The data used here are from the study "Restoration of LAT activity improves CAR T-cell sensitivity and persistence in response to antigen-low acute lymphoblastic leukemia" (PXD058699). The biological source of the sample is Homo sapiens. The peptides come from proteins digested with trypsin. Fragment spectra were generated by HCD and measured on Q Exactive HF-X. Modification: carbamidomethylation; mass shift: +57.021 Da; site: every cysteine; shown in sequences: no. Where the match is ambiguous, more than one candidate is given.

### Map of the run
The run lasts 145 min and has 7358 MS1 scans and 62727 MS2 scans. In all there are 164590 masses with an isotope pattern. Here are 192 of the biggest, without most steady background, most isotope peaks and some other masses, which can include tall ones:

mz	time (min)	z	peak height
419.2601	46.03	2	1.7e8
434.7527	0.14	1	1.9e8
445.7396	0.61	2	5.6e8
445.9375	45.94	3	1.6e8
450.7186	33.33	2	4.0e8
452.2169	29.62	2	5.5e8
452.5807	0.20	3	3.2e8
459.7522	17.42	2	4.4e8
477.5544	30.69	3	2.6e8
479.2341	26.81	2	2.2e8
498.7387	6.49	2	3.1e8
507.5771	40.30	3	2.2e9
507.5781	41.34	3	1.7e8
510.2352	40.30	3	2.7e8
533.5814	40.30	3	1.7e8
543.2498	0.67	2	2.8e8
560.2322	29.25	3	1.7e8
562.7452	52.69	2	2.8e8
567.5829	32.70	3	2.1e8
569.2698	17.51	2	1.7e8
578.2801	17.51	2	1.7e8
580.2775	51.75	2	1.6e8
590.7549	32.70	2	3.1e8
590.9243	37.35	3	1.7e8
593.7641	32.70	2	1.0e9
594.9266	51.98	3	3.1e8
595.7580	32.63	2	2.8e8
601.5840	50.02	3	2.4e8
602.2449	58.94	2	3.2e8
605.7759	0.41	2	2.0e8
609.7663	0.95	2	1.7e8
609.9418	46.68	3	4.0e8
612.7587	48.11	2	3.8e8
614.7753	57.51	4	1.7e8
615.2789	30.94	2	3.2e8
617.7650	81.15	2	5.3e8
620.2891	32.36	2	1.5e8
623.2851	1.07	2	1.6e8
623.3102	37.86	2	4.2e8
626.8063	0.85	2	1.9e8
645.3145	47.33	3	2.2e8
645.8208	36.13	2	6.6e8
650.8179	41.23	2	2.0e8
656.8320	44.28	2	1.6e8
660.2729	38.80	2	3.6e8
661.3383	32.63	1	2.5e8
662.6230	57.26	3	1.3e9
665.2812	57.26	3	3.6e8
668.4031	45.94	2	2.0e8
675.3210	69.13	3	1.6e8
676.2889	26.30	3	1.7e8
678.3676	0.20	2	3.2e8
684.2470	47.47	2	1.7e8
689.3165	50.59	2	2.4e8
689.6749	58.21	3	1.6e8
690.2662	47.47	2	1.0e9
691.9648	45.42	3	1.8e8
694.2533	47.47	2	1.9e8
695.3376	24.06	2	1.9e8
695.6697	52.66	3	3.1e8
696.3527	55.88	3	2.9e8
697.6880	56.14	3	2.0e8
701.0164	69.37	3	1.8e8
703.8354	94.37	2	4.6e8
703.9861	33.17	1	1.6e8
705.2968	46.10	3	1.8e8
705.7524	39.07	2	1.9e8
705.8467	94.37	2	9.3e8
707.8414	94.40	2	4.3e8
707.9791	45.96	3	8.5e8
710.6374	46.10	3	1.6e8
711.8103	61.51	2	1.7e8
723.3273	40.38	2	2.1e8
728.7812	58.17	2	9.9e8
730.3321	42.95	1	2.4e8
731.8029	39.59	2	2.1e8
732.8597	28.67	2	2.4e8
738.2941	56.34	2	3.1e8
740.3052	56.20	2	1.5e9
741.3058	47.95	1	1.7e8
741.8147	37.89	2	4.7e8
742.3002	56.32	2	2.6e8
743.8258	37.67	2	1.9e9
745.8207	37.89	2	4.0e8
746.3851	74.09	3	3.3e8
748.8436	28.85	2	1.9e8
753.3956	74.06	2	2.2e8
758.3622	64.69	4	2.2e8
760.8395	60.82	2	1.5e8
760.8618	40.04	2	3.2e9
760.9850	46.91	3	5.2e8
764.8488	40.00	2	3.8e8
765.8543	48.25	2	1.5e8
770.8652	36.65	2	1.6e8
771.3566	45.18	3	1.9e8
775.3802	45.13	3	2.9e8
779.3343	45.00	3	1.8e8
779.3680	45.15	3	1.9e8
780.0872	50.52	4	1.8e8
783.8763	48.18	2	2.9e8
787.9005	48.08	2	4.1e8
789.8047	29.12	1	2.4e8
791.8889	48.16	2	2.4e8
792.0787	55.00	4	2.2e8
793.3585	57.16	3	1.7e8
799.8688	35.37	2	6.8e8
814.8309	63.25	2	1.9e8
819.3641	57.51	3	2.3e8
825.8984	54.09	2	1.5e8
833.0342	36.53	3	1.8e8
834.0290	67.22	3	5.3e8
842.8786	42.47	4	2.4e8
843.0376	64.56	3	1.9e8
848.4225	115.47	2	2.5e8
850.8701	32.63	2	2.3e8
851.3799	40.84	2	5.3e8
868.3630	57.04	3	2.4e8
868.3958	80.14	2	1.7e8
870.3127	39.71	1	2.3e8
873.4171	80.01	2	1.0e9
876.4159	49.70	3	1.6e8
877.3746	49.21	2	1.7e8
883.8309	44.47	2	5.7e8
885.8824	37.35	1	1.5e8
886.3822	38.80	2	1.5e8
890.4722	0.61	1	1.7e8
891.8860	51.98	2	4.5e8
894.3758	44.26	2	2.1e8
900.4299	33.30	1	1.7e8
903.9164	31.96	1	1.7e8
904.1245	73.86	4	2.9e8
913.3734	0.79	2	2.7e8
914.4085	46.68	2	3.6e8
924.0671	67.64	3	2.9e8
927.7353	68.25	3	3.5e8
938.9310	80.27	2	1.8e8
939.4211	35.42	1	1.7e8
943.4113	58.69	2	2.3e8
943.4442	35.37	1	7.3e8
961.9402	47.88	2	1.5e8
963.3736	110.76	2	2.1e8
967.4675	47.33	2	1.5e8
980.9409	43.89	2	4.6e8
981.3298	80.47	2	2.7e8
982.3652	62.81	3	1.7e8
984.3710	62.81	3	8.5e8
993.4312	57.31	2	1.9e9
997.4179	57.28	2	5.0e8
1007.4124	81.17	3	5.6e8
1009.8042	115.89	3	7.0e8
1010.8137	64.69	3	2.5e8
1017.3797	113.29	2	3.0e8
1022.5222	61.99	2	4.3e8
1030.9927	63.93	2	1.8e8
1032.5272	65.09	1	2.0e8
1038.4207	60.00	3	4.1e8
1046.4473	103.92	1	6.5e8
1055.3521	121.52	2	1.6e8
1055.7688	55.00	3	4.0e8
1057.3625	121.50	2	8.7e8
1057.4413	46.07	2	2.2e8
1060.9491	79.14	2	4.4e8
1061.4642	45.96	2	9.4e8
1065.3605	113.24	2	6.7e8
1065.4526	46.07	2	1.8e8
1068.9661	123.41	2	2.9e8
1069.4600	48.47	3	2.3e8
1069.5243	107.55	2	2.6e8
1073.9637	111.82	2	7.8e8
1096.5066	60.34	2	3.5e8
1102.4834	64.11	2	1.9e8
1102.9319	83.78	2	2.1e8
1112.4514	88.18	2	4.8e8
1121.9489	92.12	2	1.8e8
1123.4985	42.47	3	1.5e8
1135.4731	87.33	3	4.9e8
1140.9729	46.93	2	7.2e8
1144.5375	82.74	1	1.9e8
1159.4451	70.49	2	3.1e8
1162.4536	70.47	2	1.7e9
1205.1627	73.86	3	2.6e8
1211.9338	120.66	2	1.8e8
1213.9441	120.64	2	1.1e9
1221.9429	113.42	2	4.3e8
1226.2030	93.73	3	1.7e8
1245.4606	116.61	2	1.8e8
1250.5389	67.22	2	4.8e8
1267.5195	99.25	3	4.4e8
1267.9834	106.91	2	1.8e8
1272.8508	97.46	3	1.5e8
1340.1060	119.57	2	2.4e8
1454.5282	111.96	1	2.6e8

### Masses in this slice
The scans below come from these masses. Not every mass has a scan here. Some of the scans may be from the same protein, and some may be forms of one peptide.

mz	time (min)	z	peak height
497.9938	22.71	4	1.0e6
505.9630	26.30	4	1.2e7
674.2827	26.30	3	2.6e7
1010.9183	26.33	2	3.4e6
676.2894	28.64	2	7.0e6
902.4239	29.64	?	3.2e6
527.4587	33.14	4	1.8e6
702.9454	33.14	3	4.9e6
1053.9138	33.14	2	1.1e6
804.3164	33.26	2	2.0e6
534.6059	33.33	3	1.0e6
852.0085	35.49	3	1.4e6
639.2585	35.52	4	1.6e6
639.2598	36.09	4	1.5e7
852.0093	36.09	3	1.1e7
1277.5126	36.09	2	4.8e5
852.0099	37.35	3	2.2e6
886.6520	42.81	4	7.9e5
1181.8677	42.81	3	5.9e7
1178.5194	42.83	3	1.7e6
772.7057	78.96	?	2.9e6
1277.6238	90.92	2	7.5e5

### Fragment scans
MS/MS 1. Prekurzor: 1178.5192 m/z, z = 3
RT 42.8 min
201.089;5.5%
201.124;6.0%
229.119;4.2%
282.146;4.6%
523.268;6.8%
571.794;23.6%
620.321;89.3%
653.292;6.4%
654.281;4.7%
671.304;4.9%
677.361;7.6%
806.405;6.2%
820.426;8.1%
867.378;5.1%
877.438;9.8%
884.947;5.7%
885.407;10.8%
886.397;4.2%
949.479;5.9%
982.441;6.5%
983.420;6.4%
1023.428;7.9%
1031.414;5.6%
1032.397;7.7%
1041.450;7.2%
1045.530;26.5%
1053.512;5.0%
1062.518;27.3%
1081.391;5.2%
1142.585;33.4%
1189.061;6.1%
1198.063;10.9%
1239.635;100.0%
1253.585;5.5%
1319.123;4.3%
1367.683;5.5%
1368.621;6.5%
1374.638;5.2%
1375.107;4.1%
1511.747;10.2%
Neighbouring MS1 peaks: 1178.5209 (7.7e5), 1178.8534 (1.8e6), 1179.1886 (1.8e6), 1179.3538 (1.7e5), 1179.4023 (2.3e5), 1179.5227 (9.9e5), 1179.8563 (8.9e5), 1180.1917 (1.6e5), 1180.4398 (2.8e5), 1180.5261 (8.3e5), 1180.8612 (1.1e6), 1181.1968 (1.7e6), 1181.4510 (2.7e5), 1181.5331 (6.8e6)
Peptide: EVAENQQNQSS(ph)DPEEEKGSQPPPAAESQSSLR
How sure: 0.55
Not ruled out: EVAENQQNQS(ph)SDPEEEKGSQPPPAAESQSSLR [0.45]
Same sequence; the site is what is uncertain.
Fragment assignments (top candidate):
  201.089 int(AE)
  201.124 a2
  229.119 b2
  282.146 b3-H2O
  523.268 y10++
  571.794 y11++
  620.321 y12++
  653.292 b6-H2O
  654.281 b6-NH3
  671.304 b6
  677.361 y6
  806.405 y7
  820.426 y16++
  877.438 y8
  884.947 y17++
  949.479 y18++
  1031.414 b18-H2O++
  1045.530 y10
  1053.512 y20-H2O++
  1062.518 y20++
  1142.585 y11
  1198.063 y23-H3PO4++
  1239.635 y12
  1367.683 y13
  1511.747 y15

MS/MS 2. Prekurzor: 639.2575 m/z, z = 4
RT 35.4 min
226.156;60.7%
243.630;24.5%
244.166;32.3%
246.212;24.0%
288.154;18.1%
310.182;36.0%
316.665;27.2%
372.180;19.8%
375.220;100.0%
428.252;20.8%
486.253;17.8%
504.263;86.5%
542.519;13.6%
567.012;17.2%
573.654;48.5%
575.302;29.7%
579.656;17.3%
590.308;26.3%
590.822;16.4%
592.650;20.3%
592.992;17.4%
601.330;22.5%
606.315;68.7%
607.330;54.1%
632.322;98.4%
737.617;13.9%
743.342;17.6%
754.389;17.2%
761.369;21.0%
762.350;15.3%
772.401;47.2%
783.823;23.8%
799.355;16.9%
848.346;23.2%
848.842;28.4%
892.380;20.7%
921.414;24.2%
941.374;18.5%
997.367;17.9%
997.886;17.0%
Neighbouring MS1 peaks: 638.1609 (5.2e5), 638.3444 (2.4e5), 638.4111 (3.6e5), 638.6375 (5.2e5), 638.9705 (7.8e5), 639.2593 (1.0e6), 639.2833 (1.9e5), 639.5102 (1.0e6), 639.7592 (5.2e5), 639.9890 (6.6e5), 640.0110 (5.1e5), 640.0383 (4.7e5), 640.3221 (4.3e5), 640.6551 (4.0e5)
Peptide: LK(+4)FS(ph)DEEDGR(+6)DS(ph)DEEGAEGHR(+6)
How sure: 0.90
Not ruled out: none in contention
Fragment assignments:
  243.630 y4-H2O++
  246.212 b2
  288.154 y5++
  316.665 y6++
  372.180 y7-H2O++
  375.220 y3
  486.253 y4-H2O
  504.263 y4
  575.302 y5
  632.322 y6
  761.369 y7
  783.823 b13-H3PO4++
  848.346 b14-H3PO4++
  848.842 b14-H3PO4++ iso1
  941.374 b16-H3PO4++
  997.886 y17++

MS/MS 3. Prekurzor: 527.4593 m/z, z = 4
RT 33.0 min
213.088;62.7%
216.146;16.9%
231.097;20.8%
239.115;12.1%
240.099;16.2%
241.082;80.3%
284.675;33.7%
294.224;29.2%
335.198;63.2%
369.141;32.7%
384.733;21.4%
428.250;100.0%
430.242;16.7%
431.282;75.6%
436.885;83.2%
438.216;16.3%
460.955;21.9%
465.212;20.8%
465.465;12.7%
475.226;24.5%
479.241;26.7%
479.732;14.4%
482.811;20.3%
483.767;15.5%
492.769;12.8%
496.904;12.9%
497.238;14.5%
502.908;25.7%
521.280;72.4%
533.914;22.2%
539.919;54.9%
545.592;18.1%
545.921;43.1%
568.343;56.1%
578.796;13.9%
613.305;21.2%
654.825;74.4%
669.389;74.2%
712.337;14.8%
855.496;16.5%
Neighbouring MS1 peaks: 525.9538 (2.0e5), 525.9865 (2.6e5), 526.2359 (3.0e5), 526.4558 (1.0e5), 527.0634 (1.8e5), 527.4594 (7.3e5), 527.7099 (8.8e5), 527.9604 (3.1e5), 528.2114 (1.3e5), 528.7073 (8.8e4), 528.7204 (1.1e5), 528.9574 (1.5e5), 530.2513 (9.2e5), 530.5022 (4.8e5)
Peptide: EEQTDT(ph)S(ph)DGESVTHHIR(+6)
How sure: 0.50
Not ruled out: EEQT(ph)DTS(ph)DGESVTHHIR(+6) [0.45]
Same sequence; the site is what is uncertain.
Fragment assignments (top candidate):
  216.146 y3++
  231.097 a2
  239.115 int(TH)
  241.082 b2-H2O
  284.675 y4++
  294.224 y2
  335.198 y5++
  369.141 b3-H2O
  384.733 y6++
  428.250 y7++
  431.282 y3
  483.767 y8-H2O++
  492.769 y8++
  521.280 y9++
  568.343 y4
  578.796 y10++
  613.305 y11-H3PO4++
  669.389 y5
  855.496 y7

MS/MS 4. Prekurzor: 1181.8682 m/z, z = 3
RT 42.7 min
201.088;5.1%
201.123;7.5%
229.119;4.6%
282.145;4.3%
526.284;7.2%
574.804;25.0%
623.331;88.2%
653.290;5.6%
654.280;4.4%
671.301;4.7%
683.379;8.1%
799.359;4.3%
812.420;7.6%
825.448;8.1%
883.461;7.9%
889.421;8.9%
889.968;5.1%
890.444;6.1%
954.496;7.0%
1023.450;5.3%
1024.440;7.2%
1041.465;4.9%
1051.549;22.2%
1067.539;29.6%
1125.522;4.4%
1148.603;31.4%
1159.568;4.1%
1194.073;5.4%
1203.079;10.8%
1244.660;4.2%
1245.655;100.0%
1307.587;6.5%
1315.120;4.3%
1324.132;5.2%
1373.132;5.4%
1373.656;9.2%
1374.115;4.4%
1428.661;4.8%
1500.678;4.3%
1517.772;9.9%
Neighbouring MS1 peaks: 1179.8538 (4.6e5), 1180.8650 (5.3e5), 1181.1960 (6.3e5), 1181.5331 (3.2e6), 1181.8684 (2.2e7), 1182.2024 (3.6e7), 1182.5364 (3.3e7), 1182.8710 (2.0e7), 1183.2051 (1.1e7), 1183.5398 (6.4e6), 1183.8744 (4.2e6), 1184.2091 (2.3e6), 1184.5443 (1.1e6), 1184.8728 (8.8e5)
Peptide: EVAENQQNQSS(ph)DPEEEK(+4)GSQPPPAAESQSSLR(+6)
How sure: 0.90
Not ruled out: EVAENQQNQS(ph)SDPEEEK(+4)GSQPPPAAESQSSLR(+6) [0.10]
Same sequence; the site is what is uncertain.
Fragment assignments (top candidate):
  201.088 int(AE)
  201.123 a2
  229.119 b2
  282.145 b3-H2O
  526.284 y10++
  574.804 y11++
  623.331 y12++
  653.290 b6-H2O
  654.280 b6-NH3
  671.301 b6
  683.379 y6
  799.359 b7
  812.420 y7
  825.448 y16++
  883.461 y8
  889.968 y17++
  954.496 y9
  1023.450 b9-H2O
  1024.440 b9-NH3
  1041.465 b9
  1051.549 y10
  1067.539 y20++
  1148.603 y11
  1159.568 y22-H3PO4++
  1203.079 y23-H3PO4++
  1245.655 y12
  1307.587 y24-NH3++
  1324.132 y25-H3PO4++
  1517.772 y15

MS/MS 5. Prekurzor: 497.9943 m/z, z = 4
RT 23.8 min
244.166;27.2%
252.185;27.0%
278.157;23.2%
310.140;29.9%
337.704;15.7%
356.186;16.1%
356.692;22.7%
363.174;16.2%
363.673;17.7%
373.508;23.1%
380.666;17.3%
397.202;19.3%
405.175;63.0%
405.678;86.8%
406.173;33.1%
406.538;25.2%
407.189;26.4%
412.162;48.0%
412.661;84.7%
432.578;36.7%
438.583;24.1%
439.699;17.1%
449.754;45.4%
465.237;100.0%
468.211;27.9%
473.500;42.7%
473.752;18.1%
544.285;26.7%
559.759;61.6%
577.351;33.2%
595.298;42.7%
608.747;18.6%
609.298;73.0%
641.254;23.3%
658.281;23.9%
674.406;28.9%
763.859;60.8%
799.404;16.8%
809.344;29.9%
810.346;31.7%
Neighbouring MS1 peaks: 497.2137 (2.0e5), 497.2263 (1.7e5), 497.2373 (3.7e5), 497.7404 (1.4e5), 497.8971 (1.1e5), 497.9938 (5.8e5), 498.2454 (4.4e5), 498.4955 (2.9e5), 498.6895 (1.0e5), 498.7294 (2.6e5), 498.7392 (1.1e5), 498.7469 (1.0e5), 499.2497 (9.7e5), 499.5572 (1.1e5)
Peptide: R(+6)DHS(ph)NNDR(+6)EVPPDLTK(+4)
How sure: 0.80
Not ruled out: something unlisted [0.20]
Fragment assignments:
  252.185 y2
  278.157 b2
  310.140 int(PPD)
  337.704 y6++
  397.202 b3-H2O
  406.173 b9+++
  473.500 prec-H3PO4++++
  473.752 prec-H3PO4++++ iso1
  559.759 b9-H3PO4++
  577.351 y5
  608.747 b9++
  609.298 b10-H3PO4++
  658.281 b10++
  674.406 y6
  763.859 b13-H3PO4++

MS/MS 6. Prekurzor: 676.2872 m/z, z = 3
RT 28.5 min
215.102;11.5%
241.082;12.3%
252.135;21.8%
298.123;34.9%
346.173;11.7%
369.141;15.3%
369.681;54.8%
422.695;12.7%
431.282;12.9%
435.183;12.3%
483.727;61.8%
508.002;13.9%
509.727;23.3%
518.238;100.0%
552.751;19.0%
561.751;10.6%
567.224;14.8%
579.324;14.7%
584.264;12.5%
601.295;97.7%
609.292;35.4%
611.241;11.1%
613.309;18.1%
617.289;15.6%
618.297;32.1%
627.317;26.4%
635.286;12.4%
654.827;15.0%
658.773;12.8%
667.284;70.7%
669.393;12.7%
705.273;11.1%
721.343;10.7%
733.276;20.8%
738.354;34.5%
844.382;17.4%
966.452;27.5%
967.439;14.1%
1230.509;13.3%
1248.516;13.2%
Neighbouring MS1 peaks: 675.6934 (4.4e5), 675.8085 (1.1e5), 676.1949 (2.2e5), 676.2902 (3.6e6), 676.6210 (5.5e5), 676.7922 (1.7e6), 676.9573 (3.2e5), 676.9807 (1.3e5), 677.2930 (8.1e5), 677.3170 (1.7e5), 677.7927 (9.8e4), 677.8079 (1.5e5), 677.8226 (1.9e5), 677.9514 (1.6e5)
Peptide: EEQTDTS(ph)DGESVTHHIR(+6)
How sure: 0.25
Not ruled out: EEQTDTSDGES(ph)VTHHIR(+6) [0.20]; something unlisted [0.55]
Same sequence; the site is what is uncertain.
Fragment assignments (top candidate):
  241.082 b2-H2O
  369.141 b3-H2O
  431.282 y3
  613.309 y11-H3PO4++
  669.393 y5
  721.343 y13-H3PO4++

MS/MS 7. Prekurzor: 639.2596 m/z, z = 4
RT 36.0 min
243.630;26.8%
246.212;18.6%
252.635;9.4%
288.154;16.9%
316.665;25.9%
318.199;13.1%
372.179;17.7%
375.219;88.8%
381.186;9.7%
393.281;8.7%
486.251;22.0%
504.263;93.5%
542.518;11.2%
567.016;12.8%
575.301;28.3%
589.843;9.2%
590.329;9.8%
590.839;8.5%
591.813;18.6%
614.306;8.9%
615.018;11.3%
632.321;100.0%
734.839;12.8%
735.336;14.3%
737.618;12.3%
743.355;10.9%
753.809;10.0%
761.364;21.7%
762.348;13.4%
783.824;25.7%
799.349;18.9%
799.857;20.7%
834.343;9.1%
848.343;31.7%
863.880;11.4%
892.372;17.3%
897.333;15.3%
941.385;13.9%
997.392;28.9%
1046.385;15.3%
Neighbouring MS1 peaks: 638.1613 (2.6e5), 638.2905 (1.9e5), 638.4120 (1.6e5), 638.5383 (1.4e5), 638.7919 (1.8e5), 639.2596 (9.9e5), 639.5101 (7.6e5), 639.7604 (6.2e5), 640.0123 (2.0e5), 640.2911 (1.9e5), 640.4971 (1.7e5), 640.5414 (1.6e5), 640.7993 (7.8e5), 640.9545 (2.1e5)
Same precursor as scan 2. Recurring here: that scan's b2, y3, y4, y5, y5++, y6, y6++ and y7.
Peptide: LK(+4)FS(ph)DEEDGR(+6)DS(ph)DEEGAEGHR(+6)
How sure: 0.99
Not ruled out: none in contention
Fragment assignments:
  243.630 y4-H2O++
  246.212 b2
  252.635 y4++
  288.154 y5++
  316.665 y6++
  318.199 y2
  372.179 y7-H2O++
  375.219 y3
  381.186 y7++
  393.281 b3
  486.251 y4-H2O
  504.263 y4
  575.301 y5
  614.306 y6-H2O
  632.321 y6
  743.355 y7-H2O
  753.809 y13++
  761.364 y7
  783.824 b13-H3PO4++
  848.343 b14-H3PO4++
  897.333 b14++
  941.385 b16-H3PO4++

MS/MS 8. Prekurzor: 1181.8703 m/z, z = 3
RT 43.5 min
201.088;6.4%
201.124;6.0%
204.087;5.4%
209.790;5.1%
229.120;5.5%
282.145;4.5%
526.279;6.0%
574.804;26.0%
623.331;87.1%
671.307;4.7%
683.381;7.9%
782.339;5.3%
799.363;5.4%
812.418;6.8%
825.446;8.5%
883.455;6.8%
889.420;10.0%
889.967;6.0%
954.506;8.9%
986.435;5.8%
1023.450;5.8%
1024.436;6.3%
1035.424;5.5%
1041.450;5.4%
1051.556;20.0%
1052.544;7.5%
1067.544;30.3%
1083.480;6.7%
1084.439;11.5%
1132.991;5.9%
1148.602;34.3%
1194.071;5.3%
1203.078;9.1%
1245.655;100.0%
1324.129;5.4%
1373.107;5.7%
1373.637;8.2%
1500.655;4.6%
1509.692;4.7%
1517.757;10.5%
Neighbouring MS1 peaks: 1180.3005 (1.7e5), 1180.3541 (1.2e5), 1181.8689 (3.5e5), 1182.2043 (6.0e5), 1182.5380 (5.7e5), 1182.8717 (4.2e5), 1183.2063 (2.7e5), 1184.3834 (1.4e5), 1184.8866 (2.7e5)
Same precursor as scan 4. The peaks in common include that scan's y11, y11++, y12, y12++, y15, y16++, y17++ and y20++.
Peptide: EVAENQQNQSS(ph)DPEEEK(+4)GSQPPPAAESQSSLR(+6)
How sure: 0.65
Not ruled out: EVAENQQNQS(ph)SDPEEEK(+4)GSQPPPAAESQSSLR(+6) [0.25]
Same sequence; the site is what is uncertain.
Fragment assignments (top candidate):
  201.088 int(AE)
  201.124 a2
  229.120 b2
  282.145 b3-H2O
  526.279 y10++
  574.804 y11++
  623.331 y12++
  671.307 b6
  683.381 y6
  782.339 b7-NH3
  799.363 b7
  812.418 y7
  825.446 y16++
  883.455 y8
  889.967 y17++
  954.506 y9
  1023.450 b9-H2O
  1024.436 b9-NH3
  1041.450 b9
  1051.556 y10
  1067.544 y20++
  1148.602 y11
  1203.078 y23-H3PO4++
  1245.655 y12
  1324.129 y25-H3PO4++
  1373.107 y25++
  1517.757 y15

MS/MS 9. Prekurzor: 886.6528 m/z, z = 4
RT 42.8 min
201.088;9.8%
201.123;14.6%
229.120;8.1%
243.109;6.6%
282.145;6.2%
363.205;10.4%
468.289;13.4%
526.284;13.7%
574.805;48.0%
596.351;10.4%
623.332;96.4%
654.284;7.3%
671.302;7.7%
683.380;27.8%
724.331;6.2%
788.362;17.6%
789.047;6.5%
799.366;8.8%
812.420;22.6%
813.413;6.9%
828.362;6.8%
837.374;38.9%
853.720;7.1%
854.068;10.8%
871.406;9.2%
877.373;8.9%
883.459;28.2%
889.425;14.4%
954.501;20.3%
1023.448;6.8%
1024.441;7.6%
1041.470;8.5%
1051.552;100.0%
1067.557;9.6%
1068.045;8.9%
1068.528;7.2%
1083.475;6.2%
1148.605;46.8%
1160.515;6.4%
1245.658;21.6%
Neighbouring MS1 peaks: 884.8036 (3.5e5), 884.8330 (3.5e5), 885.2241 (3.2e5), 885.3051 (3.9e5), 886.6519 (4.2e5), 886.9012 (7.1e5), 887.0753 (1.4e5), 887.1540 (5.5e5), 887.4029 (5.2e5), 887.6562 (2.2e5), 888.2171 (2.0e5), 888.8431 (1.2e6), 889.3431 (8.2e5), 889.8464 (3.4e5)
Peptide: EVAENQQNQSS(ph)DPEEEK(+4)GSQPPPAAESQSSLR(+6)
How sure: 0.50
Not ruled out: EVAENQQNQS(ph)SDPEEEK(+4)GSQPPPAAESQSSLR(+6) [0.25]; EVAENQQNQSSDPEEEK(+4)GS(ph)QPPPAAESQSSLR(+6) [0.15]
Same sequence; the site is what is uncertain.
Fragment assignments (top candidate):
  201.088 int(AE)
  201.123 a2
  229.120 b2
  243.109 int(NQ)
  282.145 b3-H2O
  363.205 int(PPPA)
  468.289 y4
  526.284 y10++
  574.805 y11++
  596.351 y5
  623.332 y12++
  654.284 b6-NH3
  671.302 b6
  683.380 y6
  799.366 b7
  812.420 y7
  883.459 y8
  954.501 y9
  1023.448 b9-H2O
  1024.441 b9-NH3
  1041.470 b9
  1051.552 y10
  1067.557 y20++
  1148.605 y11
  1245.658 y12

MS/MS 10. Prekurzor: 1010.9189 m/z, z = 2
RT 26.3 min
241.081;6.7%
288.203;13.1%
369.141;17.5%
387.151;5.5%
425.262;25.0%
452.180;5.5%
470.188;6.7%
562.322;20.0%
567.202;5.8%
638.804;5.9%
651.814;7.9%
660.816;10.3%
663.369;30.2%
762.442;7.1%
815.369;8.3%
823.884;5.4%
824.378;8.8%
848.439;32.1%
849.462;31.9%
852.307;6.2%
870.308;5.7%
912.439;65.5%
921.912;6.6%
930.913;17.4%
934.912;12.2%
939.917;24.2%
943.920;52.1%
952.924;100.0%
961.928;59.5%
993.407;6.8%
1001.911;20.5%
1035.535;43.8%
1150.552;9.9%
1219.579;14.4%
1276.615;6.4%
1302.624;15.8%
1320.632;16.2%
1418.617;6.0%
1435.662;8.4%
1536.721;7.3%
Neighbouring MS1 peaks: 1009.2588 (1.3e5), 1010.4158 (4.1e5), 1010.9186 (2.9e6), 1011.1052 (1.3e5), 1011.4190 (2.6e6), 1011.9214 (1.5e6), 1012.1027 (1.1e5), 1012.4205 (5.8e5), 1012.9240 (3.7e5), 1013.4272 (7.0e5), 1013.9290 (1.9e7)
Peptide: EEQTDTS(ph)DGESVTHHIR
How sure: 0.85
Not ruled out: EEQTDT(ph)SDGESVTHHIR [0.15]
Same sequence; the site is what is uncertain.
Fragment assignments (top candidate):
  241.081 b2-H2O
  288.203 y2
  369.141 b3-H2O
  387.151 b3
  425.262 y3
  470.188 b4-H2O
  562.322 y4
  660.816 y12-H3PO4++
  663.369 y5
  762.442 y6
  849.462 y7
  961.928 prec-H3PO4++
  1001.911 prec-H2O++
  1035.535 y9
  1150.552 y10
  1219.579 y11-H3PO4
  1320.632 y12-H3PO4
  1418.617 y12
  1435.662 y13-H3PO4

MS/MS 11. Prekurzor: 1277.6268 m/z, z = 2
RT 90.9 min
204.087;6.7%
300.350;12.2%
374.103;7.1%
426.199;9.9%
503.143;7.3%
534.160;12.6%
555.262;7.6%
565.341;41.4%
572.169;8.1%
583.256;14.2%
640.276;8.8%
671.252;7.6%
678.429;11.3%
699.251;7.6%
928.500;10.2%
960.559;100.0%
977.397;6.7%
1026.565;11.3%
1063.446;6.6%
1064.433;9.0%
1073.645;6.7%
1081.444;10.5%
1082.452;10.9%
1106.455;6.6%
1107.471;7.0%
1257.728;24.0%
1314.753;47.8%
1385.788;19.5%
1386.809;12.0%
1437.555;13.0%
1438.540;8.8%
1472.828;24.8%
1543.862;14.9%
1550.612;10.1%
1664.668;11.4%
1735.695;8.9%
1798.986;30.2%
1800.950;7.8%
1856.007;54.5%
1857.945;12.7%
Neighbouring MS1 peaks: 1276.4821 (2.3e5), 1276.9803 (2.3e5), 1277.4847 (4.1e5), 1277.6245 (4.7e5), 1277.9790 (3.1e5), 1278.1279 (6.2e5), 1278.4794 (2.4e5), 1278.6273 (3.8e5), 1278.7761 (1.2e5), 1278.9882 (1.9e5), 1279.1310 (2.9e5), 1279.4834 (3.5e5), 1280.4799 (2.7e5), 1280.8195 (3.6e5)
Peptide: M(ox)TSS(ph)PVGPGTASAGPSLPGGALPTSVR(+6)
How sure: 0.65
Not ruled out: M(ox)TS(ph)SPVGPGTASAGPSLPGGALPTSVR(+6) [0.15]; M(ox)T(ph)SSPVGPGTASAGPSLPGGALPTSVR(+6) [0.10]
Same sequence; the site is what is uncertain.
Fragment assignments (top candidate):
  565.341 y5
  671.252 a6
  678.429 y6
  699.251 b6
  928.500 y21++
  960.559 y10
  1026.565 y23++
  1073.645 y11
  1257.728 y13
  1314.753 y14
  1385.788 y15
  1472.828 y16
  1543.862 y17
  1798.986 y20
  1856.007 y21

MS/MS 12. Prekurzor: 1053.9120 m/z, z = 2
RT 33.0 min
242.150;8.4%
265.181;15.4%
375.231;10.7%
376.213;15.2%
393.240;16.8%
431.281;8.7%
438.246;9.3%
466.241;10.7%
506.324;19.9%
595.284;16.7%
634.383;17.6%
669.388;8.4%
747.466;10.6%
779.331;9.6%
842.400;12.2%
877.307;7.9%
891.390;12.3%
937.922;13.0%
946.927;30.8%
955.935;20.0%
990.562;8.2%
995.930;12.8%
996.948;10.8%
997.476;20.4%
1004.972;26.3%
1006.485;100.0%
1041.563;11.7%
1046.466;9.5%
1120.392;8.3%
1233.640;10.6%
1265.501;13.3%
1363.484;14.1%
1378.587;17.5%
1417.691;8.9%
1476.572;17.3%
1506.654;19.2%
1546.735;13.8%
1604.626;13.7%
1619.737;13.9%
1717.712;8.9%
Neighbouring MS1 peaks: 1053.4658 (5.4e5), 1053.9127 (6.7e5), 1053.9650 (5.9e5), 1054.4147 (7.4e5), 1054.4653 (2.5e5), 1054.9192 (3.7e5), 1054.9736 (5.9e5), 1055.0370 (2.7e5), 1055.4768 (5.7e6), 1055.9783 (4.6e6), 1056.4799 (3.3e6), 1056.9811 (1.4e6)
Peptide: EEQT(ph)DTS(ph)DGESVTHHIR(+6)
How sure: 0.25
Not ruled out: EEQT(ph)DT(ph)SDGESVTHHIR(+6) [0.15]; EEQTDT(ph)S(ph)DGESVTHHIR(+6) [0.10]; something unlisted [0.50]
Same sequence; the site is what is uncertain.
Fragment assignments (top candidate):
  431.281 y3
  669.388 y5
  1041.563 y9

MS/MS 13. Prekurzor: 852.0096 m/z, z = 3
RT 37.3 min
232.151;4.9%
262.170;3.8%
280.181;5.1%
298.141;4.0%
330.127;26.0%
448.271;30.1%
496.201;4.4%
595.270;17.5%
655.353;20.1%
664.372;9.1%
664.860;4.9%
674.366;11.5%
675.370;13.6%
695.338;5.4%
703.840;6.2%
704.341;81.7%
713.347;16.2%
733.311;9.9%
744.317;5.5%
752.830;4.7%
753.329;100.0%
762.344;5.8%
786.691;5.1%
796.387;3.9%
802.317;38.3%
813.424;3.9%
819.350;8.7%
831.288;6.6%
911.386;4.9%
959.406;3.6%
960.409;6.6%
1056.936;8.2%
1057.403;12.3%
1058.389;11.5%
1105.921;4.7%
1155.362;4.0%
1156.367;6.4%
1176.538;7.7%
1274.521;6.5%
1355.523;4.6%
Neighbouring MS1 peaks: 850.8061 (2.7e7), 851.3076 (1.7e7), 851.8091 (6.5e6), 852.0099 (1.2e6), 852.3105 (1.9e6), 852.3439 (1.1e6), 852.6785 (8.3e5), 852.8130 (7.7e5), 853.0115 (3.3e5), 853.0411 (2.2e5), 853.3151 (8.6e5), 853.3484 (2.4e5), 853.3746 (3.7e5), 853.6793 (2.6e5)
Peptide: LK(+4)FS(ph)DEEDGR(+6)DS(ph)DEEGAEGHR(+6)
How sure: 0.45
Not ruled out: something unlisted [0.55]
Fragment assignments:
  762.344 y14-H3PO4++
  802.317 y14-H2O++
  819.350 prec-H3PO4+++
  1105.921 y19-H3PO4++

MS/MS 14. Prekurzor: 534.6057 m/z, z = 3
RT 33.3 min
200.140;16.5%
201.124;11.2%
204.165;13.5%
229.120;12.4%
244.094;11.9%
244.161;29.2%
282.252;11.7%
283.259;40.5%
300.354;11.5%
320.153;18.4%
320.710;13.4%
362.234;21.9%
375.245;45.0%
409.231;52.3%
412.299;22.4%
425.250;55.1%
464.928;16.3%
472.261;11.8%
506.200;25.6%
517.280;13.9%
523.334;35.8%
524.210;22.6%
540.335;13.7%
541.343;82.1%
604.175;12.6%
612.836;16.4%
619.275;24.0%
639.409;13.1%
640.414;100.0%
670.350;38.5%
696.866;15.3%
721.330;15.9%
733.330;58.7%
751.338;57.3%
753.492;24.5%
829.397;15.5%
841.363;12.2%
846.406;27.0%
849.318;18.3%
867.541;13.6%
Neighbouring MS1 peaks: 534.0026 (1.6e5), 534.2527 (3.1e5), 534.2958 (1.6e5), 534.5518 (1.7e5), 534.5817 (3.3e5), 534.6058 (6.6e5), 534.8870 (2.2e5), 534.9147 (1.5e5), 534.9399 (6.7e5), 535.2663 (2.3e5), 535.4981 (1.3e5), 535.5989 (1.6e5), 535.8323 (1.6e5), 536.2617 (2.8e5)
Peptide: S(ph)SHETLNIVEEK(+4)K(+4)
How sure: 0.40
Not ruled out: SS(ph)HETLNIVEEK(+4)K(+4) [0.40]; SSHET(ph)LNIVEEK(+4)K(+4) [0.15]
Same sequence; the site is what is uncertain.
Fragment assignments (top candidate):
  201.124 int(VE-CO)
  229.120 int(VE)
  283.259 y2
  320.710 y5++
  412.299 y3
  523.334 y4-H2O
  524.210 b5-H3PO4
  541.343 y4
  604.175 b5-H2O
  640.414 y5
  751.338 b7-H3PO4
  753.492 y6
  849.318 b7
  867.541 y7

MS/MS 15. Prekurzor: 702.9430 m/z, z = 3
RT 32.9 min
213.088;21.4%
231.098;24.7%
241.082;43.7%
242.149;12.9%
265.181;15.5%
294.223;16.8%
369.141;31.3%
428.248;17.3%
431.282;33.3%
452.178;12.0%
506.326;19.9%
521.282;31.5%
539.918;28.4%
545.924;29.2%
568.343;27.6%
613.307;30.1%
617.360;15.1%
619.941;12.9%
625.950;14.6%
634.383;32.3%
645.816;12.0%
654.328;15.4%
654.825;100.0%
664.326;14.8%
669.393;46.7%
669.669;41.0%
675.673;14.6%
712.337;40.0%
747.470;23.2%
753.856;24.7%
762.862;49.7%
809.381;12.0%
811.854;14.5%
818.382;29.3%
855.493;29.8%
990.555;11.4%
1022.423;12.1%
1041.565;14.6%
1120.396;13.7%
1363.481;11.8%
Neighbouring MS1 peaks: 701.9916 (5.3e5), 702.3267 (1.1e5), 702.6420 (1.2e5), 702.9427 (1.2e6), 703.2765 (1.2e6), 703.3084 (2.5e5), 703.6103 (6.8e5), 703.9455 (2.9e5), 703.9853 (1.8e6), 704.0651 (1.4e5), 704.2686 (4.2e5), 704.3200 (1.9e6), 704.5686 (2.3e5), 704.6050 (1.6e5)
Peptide: EEQTDT(ph)S(ph)DGESVTHHIR(+6)
How sure: 0.55
Not ruled out: EEQT(ph)DTS(ph)DGESVTHHIR(+6) [0.40]
Same sequence; the site is what is uncertain.
Fragment assignments (top candidate):
  231.098 a2
  241.082 b2-H2O
  294.223 y2
  369.141 b3-H2O
  428.248 y7++
  431.282 y3
  521.282 y9++
  568.343 y4
  613.307 y11-H3PO4++
  669.393 y5
  811.854 y14-H3PO4++
  855.493 y7
  1041.565 y9

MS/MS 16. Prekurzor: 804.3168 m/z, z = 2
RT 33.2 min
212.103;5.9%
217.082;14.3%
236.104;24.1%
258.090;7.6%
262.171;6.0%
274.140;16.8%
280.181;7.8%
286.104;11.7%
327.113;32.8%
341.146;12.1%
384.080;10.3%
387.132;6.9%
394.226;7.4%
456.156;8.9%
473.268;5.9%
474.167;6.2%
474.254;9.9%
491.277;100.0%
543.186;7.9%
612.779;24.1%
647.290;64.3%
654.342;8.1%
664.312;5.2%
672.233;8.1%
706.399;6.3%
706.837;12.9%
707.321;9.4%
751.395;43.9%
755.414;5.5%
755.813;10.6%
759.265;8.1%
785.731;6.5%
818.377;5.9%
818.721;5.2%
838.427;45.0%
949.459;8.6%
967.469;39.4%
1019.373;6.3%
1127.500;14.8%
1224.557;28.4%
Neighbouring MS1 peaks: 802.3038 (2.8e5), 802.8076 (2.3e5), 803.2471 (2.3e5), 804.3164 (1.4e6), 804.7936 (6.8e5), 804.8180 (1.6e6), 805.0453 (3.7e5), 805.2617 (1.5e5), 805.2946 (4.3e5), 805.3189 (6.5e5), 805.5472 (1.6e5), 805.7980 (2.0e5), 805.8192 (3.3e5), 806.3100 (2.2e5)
Peptide: SES(ph)PCESPYPNEK(+4)
How sure: 0.99
Not ruled out: none in contention
Fragment assignments:
  212.103 int(PN)
  217.082 b2
  258.090 int(PC)
  262.171 y2-H2O
  280.181 y2
  286.104 b3-H3PO4
  341.146 int(PNE)
  384.080 b3
  387.132 int(PCE)
  394.226 y3
  473.268 y4-H2O
  474.167 int(PCES)
  474.254 y4-NH3
  491.277 y4
  543.186 b5-H3PO4
  612.779 y10++
  647.290 y11-H3PO4++
  654.342 y5
  672.233 b6-H3PO4
  751.395 y6
  759.265 b7-H3PO4
  838.427 y7
  949.459 y8-H2O
  967.469 y8
  1019.373 b9-H3PO4
  1127.500 y9
  1224.557 y10

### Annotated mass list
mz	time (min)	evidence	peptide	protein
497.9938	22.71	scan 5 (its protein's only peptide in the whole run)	R(+6)DHS(ph)NNDR(+6)EVPPDLTK(+4) (uncertain)	THOC2, if the peptide is right (rests on one peptide)
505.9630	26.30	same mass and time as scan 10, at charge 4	EEQTDTS(ph)DGESVTHHIR (site uncertain)	GNL1
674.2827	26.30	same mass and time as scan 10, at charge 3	EEQTDTS(ph)DGESVTHHIR (site uncertain)	GNL1
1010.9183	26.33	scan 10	EEQTDTS(ph)DGESVTHHIR (site uncertain)	GNL1
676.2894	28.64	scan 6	EEQTDTS(ph)DGESVTHHIR(+6) (only a guess)	GNL1, if the peptide is right
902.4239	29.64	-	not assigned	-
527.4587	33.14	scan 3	EEQTDT(ph)S(ph)DGESVTHHIR(+6) (site uncertain)	GNL1
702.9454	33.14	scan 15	EEQTDT(ph)S(ph)DGESVTHHIR(+6) (site uncertain)	GNL1
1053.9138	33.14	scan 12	EEQT(ph)DTS(ph)DGESVTHHIR(+6) (only a guess)	GNL1, if the peptide is right
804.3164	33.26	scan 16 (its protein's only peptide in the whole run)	SES(ph)PCESPYPNEK(+4)	THOC2 (rests on one peptide)
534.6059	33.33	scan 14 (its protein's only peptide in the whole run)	S(ph)SHETLNIVEEK(+4)K(+4) (site uncertain)	EPB41L2 (rests on one peptide)
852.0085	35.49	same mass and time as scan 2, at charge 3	LK(+4)FS(ph)DEEDGR(+6)DS(ph)DEEGAEGHR(+6)	PRRC2A
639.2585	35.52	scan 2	LK(+4)FS(ph)DEEDGR(+6)DS(ph)DEEGAEGHR(+6)	PRRC2A
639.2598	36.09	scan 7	LK(+4)FS(ph)DEEDGR(+6)DS(ph)DEEGAEGHR(+6)	PRRC2A
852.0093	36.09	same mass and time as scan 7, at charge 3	LK(+4)FS(ph)DEEDGR(+6)DS(ph)DEEGAEGHR(+6)	PRRC2A
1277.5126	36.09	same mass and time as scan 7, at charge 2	LK(+4)FS(ph)DEEDGR(+6)DS(ph)DEEGAEGHR(+6)	PRRC2A
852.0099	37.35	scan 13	LK(+4)FS(ph)DEEDGR(+6)DS(ph)DEEGAEGHR(+6) (only a guess)	PRRC2A, if the peptide is right
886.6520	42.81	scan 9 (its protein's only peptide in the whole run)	EVAENQQNQSS(ph)DPEEEK(+4)GSQPPPAAESQSSLR(+6) (site uncertain)	EPB41L2 (rests on one peptide)
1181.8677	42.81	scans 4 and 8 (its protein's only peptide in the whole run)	EVAENQQNQSS(ph)DPEEEK(+4)GSQPPPAAESQSSLR(+6) (site uncertain)	EPB41L2 (rests on one peptide)
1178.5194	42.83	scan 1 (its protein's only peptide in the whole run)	EVAENQQNQSS(ph)DPEEEKGSQPPPAAESQSSLR (site uncertain)	EPB41L2 (rests on one peptide)
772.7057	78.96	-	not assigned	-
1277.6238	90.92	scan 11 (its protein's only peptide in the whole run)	M(ox)TSS(ph)PVGPGTASAGPSLPGGALPTSVR(+6) (site uncertain)	NCOA6 (rests on one peptide)

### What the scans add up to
- Scans 1, 4, 8, 9 and 14: 2 peptides of Band 4.1-like protein 2 (EPB41L2, O43491). These scans cover residues 29-60 and 682-694 of its 1005 residues.